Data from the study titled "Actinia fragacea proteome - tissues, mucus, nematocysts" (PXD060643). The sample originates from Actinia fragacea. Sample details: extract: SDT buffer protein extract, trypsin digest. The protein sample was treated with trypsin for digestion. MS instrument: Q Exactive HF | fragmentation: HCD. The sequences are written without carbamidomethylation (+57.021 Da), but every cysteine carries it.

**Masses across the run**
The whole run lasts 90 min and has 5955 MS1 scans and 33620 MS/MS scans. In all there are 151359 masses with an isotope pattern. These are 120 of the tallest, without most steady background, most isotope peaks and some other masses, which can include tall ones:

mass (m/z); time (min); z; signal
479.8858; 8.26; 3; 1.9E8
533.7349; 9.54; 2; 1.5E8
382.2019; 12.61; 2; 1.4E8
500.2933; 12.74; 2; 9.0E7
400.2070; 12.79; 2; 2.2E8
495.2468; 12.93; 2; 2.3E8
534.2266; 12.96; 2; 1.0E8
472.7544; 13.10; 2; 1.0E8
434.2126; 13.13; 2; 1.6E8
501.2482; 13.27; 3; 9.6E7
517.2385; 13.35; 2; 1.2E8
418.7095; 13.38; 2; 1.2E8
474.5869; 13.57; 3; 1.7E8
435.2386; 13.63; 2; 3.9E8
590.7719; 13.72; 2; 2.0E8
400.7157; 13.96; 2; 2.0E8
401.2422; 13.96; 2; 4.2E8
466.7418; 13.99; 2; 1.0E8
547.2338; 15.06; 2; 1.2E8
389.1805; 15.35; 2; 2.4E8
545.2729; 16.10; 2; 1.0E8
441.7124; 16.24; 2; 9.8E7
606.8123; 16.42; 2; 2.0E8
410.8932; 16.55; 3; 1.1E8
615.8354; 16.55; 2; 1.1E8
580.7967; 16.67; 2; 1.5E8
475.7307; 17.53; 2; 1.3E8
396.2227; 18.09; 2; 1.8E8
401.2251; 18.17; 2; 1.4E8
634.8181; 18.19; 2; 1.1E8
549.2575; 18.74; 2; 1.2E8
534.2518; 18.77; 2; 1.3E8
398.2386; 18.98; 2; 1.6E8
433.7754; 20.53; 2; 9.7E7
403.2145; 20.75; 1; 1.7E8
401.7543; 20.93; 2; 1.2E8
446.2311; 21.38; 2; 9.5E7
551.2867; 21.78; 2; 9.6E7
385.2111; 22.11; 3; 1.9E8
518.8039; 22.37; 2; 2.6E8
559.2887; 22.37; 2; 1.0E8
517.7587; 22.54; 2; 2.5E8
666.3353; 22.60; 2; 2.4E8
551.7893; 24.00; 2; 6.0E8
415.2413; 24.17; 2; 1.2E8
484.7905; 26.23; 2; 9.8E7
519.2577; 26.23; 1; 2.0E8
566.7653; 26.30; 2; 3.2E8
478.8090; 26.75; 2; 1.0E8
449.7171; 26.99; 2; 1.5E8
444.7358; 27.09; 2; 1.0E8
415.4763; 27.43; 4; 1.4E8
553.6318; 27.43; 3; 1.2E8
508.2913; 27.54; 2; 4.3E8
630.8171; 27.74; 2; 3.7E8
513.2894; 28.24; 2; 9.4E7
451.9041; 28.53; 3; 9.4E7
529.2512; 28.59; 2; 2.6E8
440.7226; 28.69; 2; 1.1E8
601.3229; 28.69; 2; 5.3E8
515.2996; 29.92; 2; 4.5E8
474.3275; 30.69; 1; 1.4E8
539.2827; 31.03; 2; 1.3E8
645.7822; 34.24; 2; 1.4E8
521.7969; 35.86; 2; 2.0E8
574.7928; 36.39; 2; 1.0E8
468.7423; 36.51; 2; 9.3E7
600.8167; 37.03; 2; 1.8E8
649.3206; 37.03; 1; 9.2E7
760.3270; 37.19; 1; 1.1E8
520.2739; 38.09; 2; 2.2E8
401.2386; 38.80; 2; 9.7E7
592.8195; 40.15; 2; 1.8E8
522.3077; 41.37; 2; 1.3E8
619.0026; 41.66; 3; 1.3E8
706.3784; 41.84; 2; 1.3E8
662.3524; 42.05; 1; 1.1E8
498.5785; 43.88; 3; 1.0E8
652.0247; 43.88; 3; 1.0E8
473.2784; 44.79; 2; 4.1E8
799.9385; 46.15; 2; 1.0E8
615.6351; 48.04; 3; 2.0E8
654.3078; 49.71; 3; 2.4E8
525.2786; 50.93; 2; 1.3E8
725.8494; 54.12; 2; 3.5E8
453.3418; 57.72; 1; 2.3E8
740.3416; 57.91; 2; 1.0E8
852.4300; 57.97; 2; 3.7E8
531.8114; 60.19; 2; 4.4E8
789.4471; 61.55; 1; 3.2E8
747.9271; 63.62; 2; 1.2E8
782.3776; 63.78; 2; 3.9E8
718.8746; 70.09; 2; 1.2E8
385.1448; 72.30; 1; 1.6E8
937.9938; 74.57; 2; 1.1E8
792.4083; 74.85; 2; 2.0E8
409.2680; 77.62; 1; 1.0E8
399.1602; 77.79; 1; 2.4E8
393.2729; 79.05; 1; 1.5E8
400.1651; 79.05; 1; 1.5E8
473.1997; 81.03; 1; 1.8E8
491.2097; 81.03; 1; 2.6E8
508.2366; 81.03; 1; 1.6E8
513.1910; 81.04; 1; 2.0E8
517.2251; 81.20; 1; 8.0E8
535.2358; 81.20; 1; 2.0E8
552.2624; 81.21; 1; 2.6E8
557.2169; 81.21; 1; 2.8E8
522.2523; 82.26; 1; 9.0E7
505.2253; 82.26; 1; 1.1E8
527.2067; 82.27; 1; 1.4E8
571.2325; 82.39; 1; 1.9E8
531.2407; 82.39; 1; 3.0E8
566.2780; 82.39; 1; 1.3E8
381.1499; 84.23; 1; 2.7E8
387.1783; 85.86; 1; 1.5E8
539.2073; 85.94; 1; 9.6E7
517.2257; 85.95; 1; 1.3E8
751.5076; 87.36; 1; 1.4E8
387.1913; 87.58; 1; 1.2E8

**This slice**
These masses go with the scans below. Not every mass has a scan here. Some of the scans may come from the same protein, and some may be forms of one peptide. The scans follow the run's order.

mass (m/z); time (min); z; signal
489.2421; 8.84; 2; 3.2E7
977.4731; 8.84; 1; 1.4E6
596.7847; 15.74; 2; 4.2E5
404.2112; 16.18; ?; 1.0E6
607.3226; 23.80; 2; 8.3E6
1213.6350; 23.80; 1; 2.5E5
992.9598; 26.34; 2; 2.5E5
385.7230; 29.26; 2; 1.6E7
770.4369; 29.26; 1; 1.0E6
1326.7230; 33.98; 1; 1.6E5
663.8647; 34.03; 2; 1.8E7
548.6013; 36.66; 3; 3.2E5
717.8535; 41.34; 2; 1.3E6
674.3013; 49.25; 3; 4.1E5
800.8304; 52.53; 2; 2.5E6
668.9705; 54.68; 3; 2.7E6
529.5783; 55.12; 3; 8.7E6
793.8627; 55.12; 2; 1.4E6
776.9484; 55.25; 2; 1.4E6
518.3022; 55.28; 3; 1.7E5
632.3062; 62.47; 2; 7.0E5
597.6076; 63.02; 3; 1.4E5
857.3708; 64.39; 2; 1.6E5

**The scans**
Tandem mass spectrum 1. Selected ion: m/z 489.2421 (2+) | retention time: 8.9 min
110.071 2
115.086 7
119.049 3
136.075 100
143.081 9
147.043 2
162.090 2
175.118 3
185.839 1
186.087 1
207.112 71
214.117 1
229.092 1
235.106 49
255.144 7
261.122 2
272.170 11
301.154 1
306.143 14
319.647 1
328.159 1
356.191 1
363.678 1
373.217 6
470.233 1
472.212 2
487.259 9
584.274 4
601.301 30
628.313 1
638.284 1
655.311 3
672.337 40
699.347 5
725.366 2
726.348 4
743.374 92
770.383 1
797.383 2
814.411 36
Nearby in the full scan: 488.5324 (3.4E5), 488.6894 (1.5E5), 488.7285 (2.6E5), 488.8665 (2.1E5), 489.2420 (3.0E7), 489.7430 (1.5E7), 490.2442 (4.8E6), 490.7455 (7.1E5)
Peak assignments:
m/z 115.086: int. AA-CO
m/z 136.075: imm(Y)
m/z 143.081: int. AA
m/z 175.118: y1
m/z 186.087: int. AN
m/z 207.112: a2
m/z 214.117: int. AAA
m/z 229.092: int. NN
m/z 235.106: b2
m/z 255.144: y2-NH3
m/z 272.170: y2
m/z 301.154: y5++
m/z 306.143: b3
m/z 328.159: y6-NH3++
m/z 356.191: y3-NH3
m/z 363.678: y7-NH3++
m/z 373.217: y3
m/z 470.233: y4-NH3
m/z 487.259: y4
m/z 584.274: y5-NH3
m/z 601.301: y5
m/z 655.311: y6-NH3
m/z 672.337: y6
m/z 725.366: y7-H2O
m/z 726.348: y7-NH3
m/z 743.374: y7
m/z 797.383: y8-NH3
m/z 814.411: y8
Best match: YAAANNTPR 99%

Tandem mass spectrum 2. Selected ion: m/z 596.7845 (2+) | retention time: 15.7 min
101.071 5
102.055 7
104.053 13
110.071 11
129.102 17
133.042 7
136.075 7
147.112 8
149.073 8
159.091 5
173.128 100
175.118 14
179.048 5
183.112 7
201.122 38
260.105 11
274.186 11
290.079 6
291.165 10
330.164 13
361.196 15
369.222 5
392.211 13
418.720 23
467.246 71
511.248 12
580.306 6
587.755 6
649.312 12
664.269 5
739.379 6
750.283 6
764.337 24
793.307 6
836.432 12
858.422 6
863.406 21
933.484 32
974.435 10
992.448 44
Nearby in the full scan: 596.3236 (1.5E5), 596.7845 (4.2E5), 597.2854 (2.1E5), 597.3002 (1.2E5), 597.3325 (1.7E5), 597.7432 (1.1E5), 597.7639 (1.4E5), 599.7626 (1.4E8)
Peak assignments:
m/z 101.071: imm(Q)
m/z 102.055: imm(E)
m/z 129.102: y1-H2O
m/z 147.112: y1
m/z 173.128: a2
m/z 183.112: b2-H2O
m/z 201.122: b2
m/z 291.165: y3
m/z 330.164: b3
m/z 392.211: y4
m/z 649.312: y6
m/z 764.337: y7
m/z 863.406: y8
m/z 974.435: y9-H2O
m/z 992.448: y9
Best match: SIEVDEQTSGK 99%

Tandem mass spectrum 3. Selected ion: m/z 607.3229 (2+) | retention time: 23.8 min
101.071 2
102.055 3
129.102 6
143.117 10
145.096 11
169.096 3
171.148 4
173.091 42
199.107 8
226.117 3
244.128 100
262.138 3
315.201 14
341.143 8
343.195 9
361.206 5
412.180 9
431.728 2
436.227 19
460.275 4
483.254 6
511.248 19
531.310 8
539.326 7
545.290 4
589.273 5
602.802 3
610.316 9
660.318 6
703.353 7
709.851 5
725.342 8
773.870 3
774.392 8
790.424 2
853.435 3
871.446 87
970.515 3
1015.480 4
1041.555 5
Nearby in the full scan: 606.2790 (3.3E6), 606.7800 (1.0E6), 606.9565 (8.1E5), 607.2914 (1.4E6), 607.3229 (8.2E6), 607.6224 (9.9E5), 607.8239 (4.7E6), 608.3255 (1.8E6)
Peak assignments:
m/z 129.102: y1-H2O
m/z 145.096: a2
m/z 169.096: int. PA
m/z 173.091: b2
m/z 226.117: b3-H2O
m/z 244.128: b3
m/z 262.138: y2
m/z 315.201: a4
m/z 341.143: int. PAGD
m/z 343.195: b4
m/z 361.206: y3
m/z 412.180: int. PAGDA
m/z 436.227: y9++
m/z 460.275: y4
m/z 511.248: int. PAGDAV
m/z 531.310: y5
m/z 703.353: y7
m/z 774.392: y8
m/z 853.435: b10
m/z 871.446: y9
m/z 970.515: y10
m/z 1041.555: y11
Best match: TAAVPAGDAVVDK 99%

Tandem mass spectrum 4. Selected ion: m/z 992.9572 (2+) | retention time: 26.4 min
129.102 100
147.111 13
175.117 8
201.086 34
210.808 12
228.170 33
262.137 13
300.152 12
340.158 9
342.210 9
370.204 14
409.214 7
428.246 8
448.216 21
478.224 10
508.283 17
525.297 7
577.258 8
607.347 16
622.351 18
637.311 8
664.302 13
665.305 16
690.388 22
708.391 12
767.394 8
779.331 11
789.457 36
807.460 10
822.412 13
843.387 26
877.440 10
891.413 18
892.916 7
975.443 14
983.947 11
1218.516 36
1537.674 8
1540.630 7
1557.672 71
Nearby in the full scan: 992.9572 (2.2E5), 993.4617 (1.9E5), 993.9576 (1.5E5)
Peak assignments:
m/z 129.102: y1-H2O
m/z 147.111: y1
m/z 201.086: b2
m/z 228.170: int. VK
m/z 262.137: y2
m/z 300.152: b3
m/z 340.158: int. PNQ
m/z 428.246: b4
m/z 448.216: y3
m/z 525.297: b5
m/z 577.258: y4
m/z 767.394: b7
m/z 779.331: y13++
m/z 843.387: y14++
m/z 891.413: y7
m/z 892.916: y15++
m/z 983.947: precursor-H2O++
m/z 1218.516: y10
m/z 1540.630: y13-NH3
m/z 1557.672: y13
Best match: AEVKPNQPDDSQVEWDK 99%

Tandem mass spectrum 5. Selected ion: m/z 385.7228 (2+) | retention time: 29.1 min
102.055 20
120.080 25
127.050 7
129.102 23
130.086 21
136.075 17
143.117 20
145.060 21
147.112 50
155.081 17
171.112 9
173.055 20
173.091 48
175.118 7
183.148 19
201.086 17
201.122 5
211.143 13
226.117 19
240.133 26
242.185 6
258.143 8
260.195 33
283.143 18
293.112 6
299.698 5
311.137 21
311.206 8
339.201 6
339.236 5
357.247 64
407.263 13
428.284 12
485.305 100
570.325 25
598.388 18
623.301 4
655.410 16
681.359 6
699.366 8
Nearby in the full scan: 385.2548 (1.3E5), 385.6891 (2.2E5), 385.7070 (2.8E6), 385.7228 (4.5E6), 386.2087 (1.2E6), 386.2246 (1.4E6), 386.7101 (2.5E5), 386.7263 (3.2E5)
Peak assignments:
m/z 129.102: y1-H2O
m/z 130.086: y1-NH3
m/z 143.117: int. GL-CO
m/z 145.060: a2
m/z 147.112: y1
m/z 171.112: int. GL
m/z 173.055: b2
m/z 183.148: int. PI-CO
m/z 211.143: int. PI
m/z 226.117: int. GAP
m/z 242.185: y2-H2O
m/z 258.143: a3
m/z 260.195: y2
m/z 299.698: y6++
m/z 339.201: int. LGAP
m/z 339.236: y3-H2O
m/z 357.247: y3
m/z 428.284: y4
m/z 485.305: y5
m/z 598.388: y6
m/z 655.410: y7
Best match: N[+0.9840]GLGAPIK 99%

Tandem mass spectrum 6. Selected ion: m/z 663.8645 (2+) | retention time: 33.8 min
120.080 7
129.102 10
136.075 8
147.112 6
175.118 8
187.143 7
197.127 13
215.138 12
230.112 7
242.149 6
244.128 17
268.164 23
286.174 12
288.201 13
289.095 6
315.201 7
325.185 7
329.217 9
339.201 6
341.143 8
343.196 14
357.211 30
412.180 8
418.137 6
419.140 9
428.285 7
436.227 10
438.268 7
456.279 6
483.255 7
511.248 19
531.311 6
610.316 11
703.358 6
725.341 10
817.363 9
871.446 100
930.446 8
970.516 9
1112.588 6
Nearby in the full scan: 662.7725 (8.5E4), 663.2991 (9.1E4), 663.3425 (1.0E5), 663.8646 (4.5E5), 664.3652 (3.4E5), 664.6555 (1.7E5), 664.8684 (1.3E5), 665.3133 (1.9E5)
Against scan 3, the neutral mass is about 113.08 Da heavier. The peaks in common include scan 3's y5, y7, y9, y9++ and y10. Moved by the same mass: that scan's b2 to 286.174 (b3 here), b3 to 357.211 (b4 here), b4 to 456.279 (b5 here).
Peak assignments:
m/z 129.102: y1-H2O
m/z 147.112: y1
m/z 187.143: a2
m/z 197.127: b2-H2O
m/z 215.138: b2
m/z 242.149: int. AAV
m/z 244.128: y2-H2O
m/z 268.164: b3-H2O
m/z 286.174: b3
m/z 325.185: int. VPAG
m/z 329.217: a4
m/z 339.201: b4-H2O
m/z 341.143: int. PAGD
m/z 343.196: y3-H2O
m/z 357.211: b4
m/z 412.180: int. PAGDA
m/z 428.285: a5
m/z 436.227: y9++
m/z 438.268: b5-H2O
m/z 456.279: b5
m/z 511.248: int. PAGDAV
m/z 531.311: y5
m/z 703.358: y7
m/z 871.446: y9
m/z 970.516: y10
m/z 1112.588: y12
Best match: LTAAVPAGDAVVDK 99%

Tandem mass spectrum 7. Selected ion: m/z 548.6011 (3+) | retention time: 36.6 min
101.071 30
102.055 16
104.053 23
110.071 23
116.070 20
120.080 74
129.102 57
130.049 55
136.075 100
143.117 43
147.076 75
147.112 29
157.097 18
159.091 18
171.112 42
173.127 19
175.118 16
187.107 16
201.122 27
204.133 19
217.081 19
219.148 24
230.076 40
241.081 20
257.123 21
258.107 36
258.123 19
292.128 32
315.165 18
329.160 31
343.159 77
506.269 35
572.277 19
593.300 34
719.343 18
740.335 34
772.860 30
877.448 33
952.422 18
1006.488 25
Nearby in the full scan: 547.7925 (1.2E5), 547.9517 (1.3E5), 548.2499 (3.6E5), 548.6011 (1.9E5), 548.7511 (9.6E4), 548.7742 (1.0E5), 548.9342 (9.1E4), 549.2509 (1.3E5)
Peak assignments:
m/z 102.055: imm(E)
m/z 110.071: imm(H)
m/z 120.080: imm(F)
m/z 129.102: a2
m/z 157.097: b2
m/z 159.091: imm(W)
m/z 175.118: y1
m/z 315.165: int. GAVS
m/z 506.269: y4
m/z 572.277: y11++
m/z 593.300: y5
m/z 772.860: y15++
m/z 877.448: y9
m/z 952.422: b10
m/z 1006.488: y10
Best match: VGGWTHEGGAVSPFSR 99%

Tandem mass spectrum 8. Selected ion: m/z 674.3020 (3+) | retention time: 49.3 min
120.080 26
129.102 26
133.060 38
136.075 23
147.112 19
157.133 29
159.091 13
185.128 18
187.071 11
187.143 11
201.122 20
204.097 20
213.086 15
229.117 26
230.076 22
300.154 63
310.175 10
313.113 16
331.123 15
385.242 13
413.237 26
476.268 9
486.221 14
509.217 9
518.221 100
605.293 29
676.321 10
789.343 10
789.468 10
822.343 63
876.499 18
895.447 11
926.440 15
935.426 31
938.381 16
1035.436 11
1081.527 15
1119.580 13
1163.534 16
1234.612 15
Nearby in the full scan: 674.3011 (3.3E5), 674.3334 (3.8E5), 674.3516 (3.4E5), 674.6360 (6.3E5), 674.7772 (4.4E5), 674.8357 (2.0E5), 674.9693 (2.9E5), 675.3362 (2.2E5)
Peak assignments:
m/z 129.102: y1-H2O
m/z 136.075: imm(Y)
m/z 147.112: y1
m/z 159.091: imm(W)
m/z 230.076: b2
m/z 310.175: y2
m/z 313.113: b3-H2O
m/z 331.123: b3
m/z 789.343: y12++
m/z 895.447: y7
m/z 1081.527: y8
Best match: DNTLGM[+15.9949]YEWNDDKLYK 90%
Probable co-eluting peptide: IDDQSSLIESLK, 2+, precursor 674.35. Ions: b2 229.117, y4 476.268, y7 789.468, y8 876.499, y10 1119.580, y11 1234.612

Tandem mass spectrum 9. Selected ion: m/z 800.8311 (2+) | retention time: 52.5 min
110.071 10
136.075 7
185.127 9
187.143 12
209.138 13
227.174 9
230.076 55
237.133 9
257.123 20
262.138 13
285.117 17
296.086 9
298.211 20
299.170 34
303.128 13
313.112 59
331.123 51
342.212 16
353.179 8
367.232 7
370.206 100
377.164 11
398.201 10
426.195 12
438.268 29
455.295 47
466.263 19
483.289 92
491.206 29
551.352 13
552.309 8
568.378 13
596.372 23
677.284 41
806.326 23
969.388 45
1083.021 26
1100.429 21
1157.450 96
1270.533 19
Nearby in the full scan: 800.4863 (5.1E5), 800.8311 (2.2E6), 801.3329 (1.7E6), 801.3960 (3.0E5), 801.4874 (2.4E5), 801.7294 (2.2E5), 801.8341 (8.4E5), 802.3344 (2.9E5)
Peak assignments:
m/z 136.075: imm(Y)
m/z 230.076: b2
m/z 262.138: y2
m/z 303.128: a3
m/z 313.112: b3-H2O
m/z 331.123: b3
m/z 377.164: y3
m/z 426.195: b4-H2O
m/z 491.206: y4
m/z 677.284: y5
m/z 806.326: y6
m/z 969.388: y7
m/z 1100.429: y8
m/z 1157.450: y9
m/z 1270.533: y10
Best match: DNTLGMYEWNDDK 99%

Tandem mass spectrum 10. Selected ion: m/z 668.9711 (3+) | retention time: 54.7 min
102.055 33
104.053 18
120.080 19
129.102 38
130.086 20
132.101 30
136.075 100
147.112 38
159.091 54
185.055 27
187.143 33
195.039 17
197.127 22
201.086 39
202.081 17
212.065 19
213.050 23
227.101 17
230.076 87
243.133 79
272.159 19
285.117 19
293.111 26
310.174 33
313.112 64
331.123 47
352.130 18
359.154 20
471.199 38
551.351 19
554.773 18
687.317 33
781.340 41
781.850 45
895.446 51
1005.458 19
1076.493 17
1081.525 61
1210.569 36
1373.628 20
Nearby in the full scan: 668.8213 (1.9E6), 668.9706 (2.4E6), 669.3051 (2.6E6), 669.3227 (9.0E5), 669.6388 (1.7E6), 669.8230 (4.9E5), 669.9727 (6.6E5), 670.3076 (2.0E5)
Against scan 8, this peptide measures about 15.99 Da lighter. Recurring here: scan 8's b2, b3, y1, y2, y7 and y8.
Peak assignments:
m/z 102.055: imm(E)
m/z 104.053: imm(M)
m/z 129.102: y1-H2O
m/z 130.086: y1-NH3
m/z 136.075: imm(Y)
m/z 147.112: y1
m/z 159.091: imm(W)
m/z 202.081: a2
m/z 212.065: b2-H2O
m/z 213.050: b2-NH3
m/z 230.076: b2
m/z 272.159: int. TLG
m/z 293.111: int. YE
m/z 310.174: y2
m/z 313.112: b3-H2O
m/z 331.123: b3
m/z 352.130: int. GMY
m/z 359.154: int. DDK
m/z 551.351: y4
m/z 687.317: y10++
m/z 895.446: y7
m/z 1081.525: y8
m/z 1210.569: y9
m/z 1373.628: y10
Best match: DNTLGMYEWNDDKLYK 99%

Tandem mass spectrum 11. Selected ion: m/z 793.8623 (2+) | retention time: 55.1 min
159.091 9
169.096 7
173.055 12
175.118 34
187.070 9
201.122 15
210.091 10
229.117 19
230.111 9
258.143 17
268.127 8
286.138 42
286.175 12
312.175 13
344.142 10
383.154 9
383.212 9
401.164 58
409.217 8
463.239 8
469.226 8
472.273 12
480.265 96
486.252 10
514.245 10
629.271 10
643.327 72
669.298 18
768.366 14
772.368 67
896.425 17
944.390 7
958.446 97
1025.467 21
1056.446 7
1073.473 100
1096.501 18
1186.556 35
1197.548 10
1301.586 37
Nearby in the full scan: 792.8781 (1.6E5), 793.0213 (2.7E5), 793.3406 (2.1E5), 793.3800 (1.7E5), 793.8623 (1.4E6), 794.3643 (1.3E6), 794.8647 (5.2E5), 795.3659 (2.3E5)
Peak assignments:
m/z 159.091: imm(W)
m/z 169.096: int. PA
m/z 173.055: b2
m/z 175.118: y1
m/z 201.122: int. LD-CO
m/z 229.117: int. LD
m/z 258.143: a3
m/z 268.127: b3-H2O
m/z 286.138: b3
m/z 312.175: y2
m/z 344.142: int. DLD
m/z 383.154: b4-H2O
m/z 383.212: y3
m/z 401.164: b4
m/z 463.239: y4-NH3
m/z 480.265: y4
m/z 486.252: a5
m/z 514.245: b5
m/z 629.271: b6
m/z 643.327: y5
m/z 772.368: y6
m/z 944.390: b8
m/z 958.446: y7
m/z 1056.446: y8-NH3
m/z 1073.473: y8
m/z 1186.556: y9
m/z 1301.586: y10
Best match: DGLDLDWEYPAHR 99%

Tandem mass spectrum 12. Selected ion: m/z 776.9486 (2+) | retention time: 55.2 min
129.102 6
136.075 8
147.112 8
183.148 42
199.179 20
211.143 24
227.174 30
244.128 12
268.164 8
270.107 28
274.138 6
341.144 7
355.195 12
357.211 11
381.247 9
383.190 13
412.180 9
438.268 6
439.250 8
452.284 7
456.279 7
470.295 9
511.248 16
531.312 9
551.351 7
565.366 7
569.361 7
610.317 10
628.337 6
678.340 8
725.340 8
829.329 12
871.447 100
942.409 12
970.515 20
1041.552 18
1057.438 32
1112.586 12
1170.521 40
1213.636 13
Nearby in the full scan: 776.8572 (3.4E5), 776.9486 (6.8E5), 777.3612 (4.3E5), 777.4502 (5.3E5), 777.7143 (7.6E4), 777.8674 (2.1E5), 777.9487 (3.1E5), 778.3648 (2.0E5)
Compared with scan 6, the neutral mass is about 226.17 Da heavier. Recurring here: that scan's y1, y5, y9, y10 and y12.
Peak assignments:
m/z 129.102: y1-H2O
m/z 147.112: y1
m/z 199.179: a2
m/z 227.174: b2
m/z 244.128: y2-H2O
m/z 268.164: int. AVP
m/z 341.144: int. PAGD
m/z 357.211: int. LTAA
m/z 412.180: int. PAGDA
m/z 511.248: int. PAGDAV
m/z 531.312: y5
m/z 565.366: b6-H2O
m/z 871.447: y9
m/z 970.515: y10
m/z 1041.552: y11
m/z 1112.586: y12
m/z 1213.636: y13
Best match: LLLTAAVPAGDAVVDK 99%

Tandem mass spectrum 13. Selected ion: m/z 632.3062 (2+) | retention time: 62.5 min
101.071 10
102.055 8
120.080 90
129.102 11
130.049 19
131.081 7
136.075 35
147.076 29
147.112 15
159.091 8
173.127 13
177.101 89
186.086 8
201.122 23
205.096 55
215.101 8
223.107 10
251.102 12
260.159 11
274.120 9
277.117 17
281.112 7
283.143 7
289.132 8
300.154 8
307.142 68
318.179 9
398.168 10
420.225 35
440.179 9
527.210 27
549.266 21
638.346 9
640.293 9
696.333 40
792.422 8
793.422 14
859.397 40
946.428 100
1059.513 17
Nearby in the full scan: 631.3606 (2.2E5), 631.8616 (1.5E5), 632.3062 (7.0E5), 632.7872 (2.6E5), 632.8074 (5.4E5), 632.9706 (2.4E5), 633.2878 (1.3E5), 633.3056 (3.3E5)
Peak assignments:
m/z 102.055: imm(E)
m/z 120.080: imm(F)
m/z 129.102: y1-H2O
m/z 136.075: imm(Y)
m/z 147.112: y1
m/z 173.127: int. IS-CO
m/z 177.101: a2
m/z 201.122: int. IS
m/z 205.096: b2
m/z 223.107: int. SY-CO
m/z 251.102: int. SY
m/z 274.120: int. IC
m/z 277.117: int. FE
m/z 289.132: y2-H2O
m/z 307.142: y2
m/z 318.179: b3
m/z 398.168: int. SYF
m/z 420.225: y3
m/z 440.179: int. YFE
m/z 527.210: int. SYFE
m/z 549.266: y4
m/z 696.333: y5
m/z 859.397: y6
m/z 946.428: y7
m/z 1059.513: y8
Best match: GFISYFEICK 99%

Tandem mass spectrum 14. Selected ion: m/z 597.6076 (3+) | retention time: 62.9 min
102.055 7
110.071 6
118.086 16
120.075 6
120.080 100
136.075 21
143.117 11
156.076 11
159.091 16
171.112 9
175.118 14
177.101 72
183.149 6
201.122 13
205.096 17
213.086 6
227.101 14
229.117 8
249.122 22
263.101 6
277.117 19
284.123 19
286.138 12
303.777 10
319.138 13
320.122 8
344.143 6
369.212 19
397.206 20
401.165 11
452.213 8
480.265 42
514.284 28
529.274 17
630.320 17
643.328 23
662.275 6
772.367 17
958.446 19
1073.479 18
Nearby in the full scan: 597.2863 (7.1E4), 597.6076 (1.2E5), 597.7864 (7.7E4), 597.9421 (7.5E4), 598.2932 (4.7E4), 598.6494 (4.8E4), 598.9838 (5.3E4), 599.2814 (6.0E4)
Against scan 11, this peptide measures about 204.09 Da heavier. The peaks in common include scan 11's y1, y4, y5, y6, y7 and y8.
Peak assignments:
m/z 102.055: imm(E)
m/z 110.071: imm(H)
m/z 120.080: imm(F)
m/z 136.075: imm(Y)
m/z 143.117: int. GL-CO
m/z 159.091: imm(W)
m/z 171.112: int. GL
m/z 175.118: y1
m/z 177.101: a2
m/z 201.122: int. LD-CO
m/z 205.096: b2
m/z 229.117: int. LD
m/z 263.101: int. FD
m/z 286.138: int. DGL
m/z 320.122: b3
m/z 344.143: int. DLD
m/z 401.165: int. DGLD
m/z 480.265: y4
m/z 643.328: y5
m/z 772.367: y6
m/z 958.446: y7
m/z 1073.479: y8
Best match: GFDGLDLDWEYPAHR 99%

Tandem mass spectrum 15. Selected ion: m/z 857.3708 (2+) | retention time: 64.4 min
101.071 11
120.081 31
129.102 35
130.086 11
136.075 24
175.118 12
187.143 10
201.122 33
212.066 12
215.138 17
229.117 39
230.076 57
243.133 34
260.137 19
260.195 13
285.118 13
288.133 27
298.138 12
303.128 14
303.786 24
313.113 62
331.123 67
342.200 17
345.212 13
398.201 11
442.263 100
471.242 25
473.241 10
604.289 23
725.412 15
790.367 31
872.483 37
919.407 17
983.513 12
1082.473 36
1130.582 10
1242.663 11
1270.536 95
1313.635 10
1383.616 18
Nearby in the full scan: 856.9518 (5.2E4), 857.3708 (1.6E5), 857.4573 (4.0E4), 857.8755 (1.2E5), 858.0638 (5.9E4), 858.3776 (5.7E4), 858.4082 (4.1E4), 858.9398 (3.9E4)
Compared with scan 9, the neutral mass is about 113.08 Da heavier. Recurring here: that scan's b2 and b3. Moved by the same mass: that scan's y4 to 604.289 (y5 here), y5 to 790.367 (y6 here), y6 to 919.407 (y7 here), y7 to 1082.473 (y8 here), y9 to 1270.536 (y10 here).
Peak assignments:
m/z 136.075: imm(Y)
m/z 187.143: int. TL-CO
m/z 212.066: b2-H2O
m/z 215.138: int. TL
m/z 230.076: b2
m/z 260.195: y2
m/z 303.128: a3
m/z 313.113: b3-H2O
m/z 331.123: b3
m/z 604.289: y5
m/z 790.367: y6
m/z 919.407: y7
m/z 1082.473: y8
m/z 1270.536: y10
m/z 1383.616: y11
Best match: DNTLGMYEWNDDKL 99%

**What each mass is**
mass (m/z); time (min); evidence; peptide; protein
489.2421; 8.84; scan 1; YAAANNTPR; Acidic mammalian chitinase-like (A0A6P8HE76)
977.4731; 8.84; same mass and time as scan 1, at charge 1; YAAANNTPR; Acidic mammalian chitinase-like (A0A6P8HE76)
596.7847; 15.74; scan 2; SIEVDEQTSGK; Uncharacterized protein LOC116306472 isoform X1 (A0A6P8J2W0)
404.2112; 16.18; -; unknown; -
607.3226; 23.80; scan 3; TAAVPAGDAVVDK; Acidic mammalian chitinase-like (A0A6P8HE76)
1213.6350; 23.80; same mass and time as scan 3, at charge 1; TAAVPAGDAVVDK; Acidic mammalian chitinase-like (A0A6P8HE76)
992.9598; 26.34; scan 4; AEVKPNQPDDSQVEWDK; Uncharacterized protein LOC116306472 isoform X1 (A0A6P8J2W0)
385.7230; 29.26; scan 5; N[+0.9840]GLGAPIK; Acidic mammalian chitinase-like (A0A6P8HE76)
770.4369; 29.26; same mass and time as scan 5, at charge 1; N[+0.9840]GLGAPIK; Acidic mammalian chitinase-like (A0A6P8HE76)
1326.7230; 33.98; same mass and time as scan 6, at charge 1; LTAAVPAGDAVVDK; Acidic mammalian chitinase-like (A0A6P8HE76)
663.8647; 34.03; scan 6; LTAAVPAGDAVVDK; Acidic mammalian chitinase-like (A0A6P8HE76)
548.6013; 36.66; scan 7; VGGWTHEGGAVSPFSR; Acidic mammalian chitinase-like (A0A6P8HE76)
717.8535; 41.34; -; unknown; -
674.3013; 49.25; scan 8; DNTLGM[+15.9949]YEWNDDKLYK; Acidic mammalian chitinase-like (A0A6P8HE76)
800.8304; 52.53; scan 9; DNTLGMYEWNDDK; Acidic mammalian chitinase-like (A0A6P8HE76)
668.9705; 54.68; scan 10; DNTLGMYEWNDDKLYK; Acidic mammalian chitinase-like (A0A6P8HE76)
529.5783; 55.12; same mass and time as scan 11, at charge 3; DGLDLDWEYPAHR; Acidic mammalian chitinase-like (A0A6P8HE76)
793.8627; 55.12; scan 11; DGLDLDWEYPAHR; Acidic mammalian chitinase-like (A0A6P8HE76)
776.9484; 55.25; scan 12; LLLTAAVPAGDAVVDK; Acidic mammalian chitinase-like (A0A6P8HE76)
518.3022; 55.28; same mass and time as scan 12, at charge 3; LLLTAAVPAGDAVVDK; Acidic mammalian chitinase-like (A0A6P8HE76)
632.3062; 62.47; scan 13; GFISYFEICK; Acidic mammalian chitinase-like (A0A6P8HE76)
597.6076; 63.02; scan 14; GFDGLDLDWEYPAHR; Acidic mammalian chitinase-like (A0A6P8HE76)
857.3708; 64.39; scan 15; DNTLGMYEWNDDKL; Acidic mammalian chitinase-like (A0A6P8HE76)

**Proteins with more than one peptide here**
- Scans 1, 3, 5, 6, 7, 8, 9, 10, 11, 12, 13, 14 and 15: 12 peptides of Acidic mammalian chitinase-like (LOC116288316, A0A6P8HE76, Actinia tenebrosa). These scans cover residues 62-77, 95-110, 133-147, 172-196, 277-284 and 297-306 of its 428 residues.
- Scans 2 and 4: 2 peptides of Uncharacterized protein LOC116306472 isoform X1 (LOC116306472, A0A6P8J2W0, Actinia tenebrosa). These scans cover residues 143-153 and 494-510 of its 518 residues.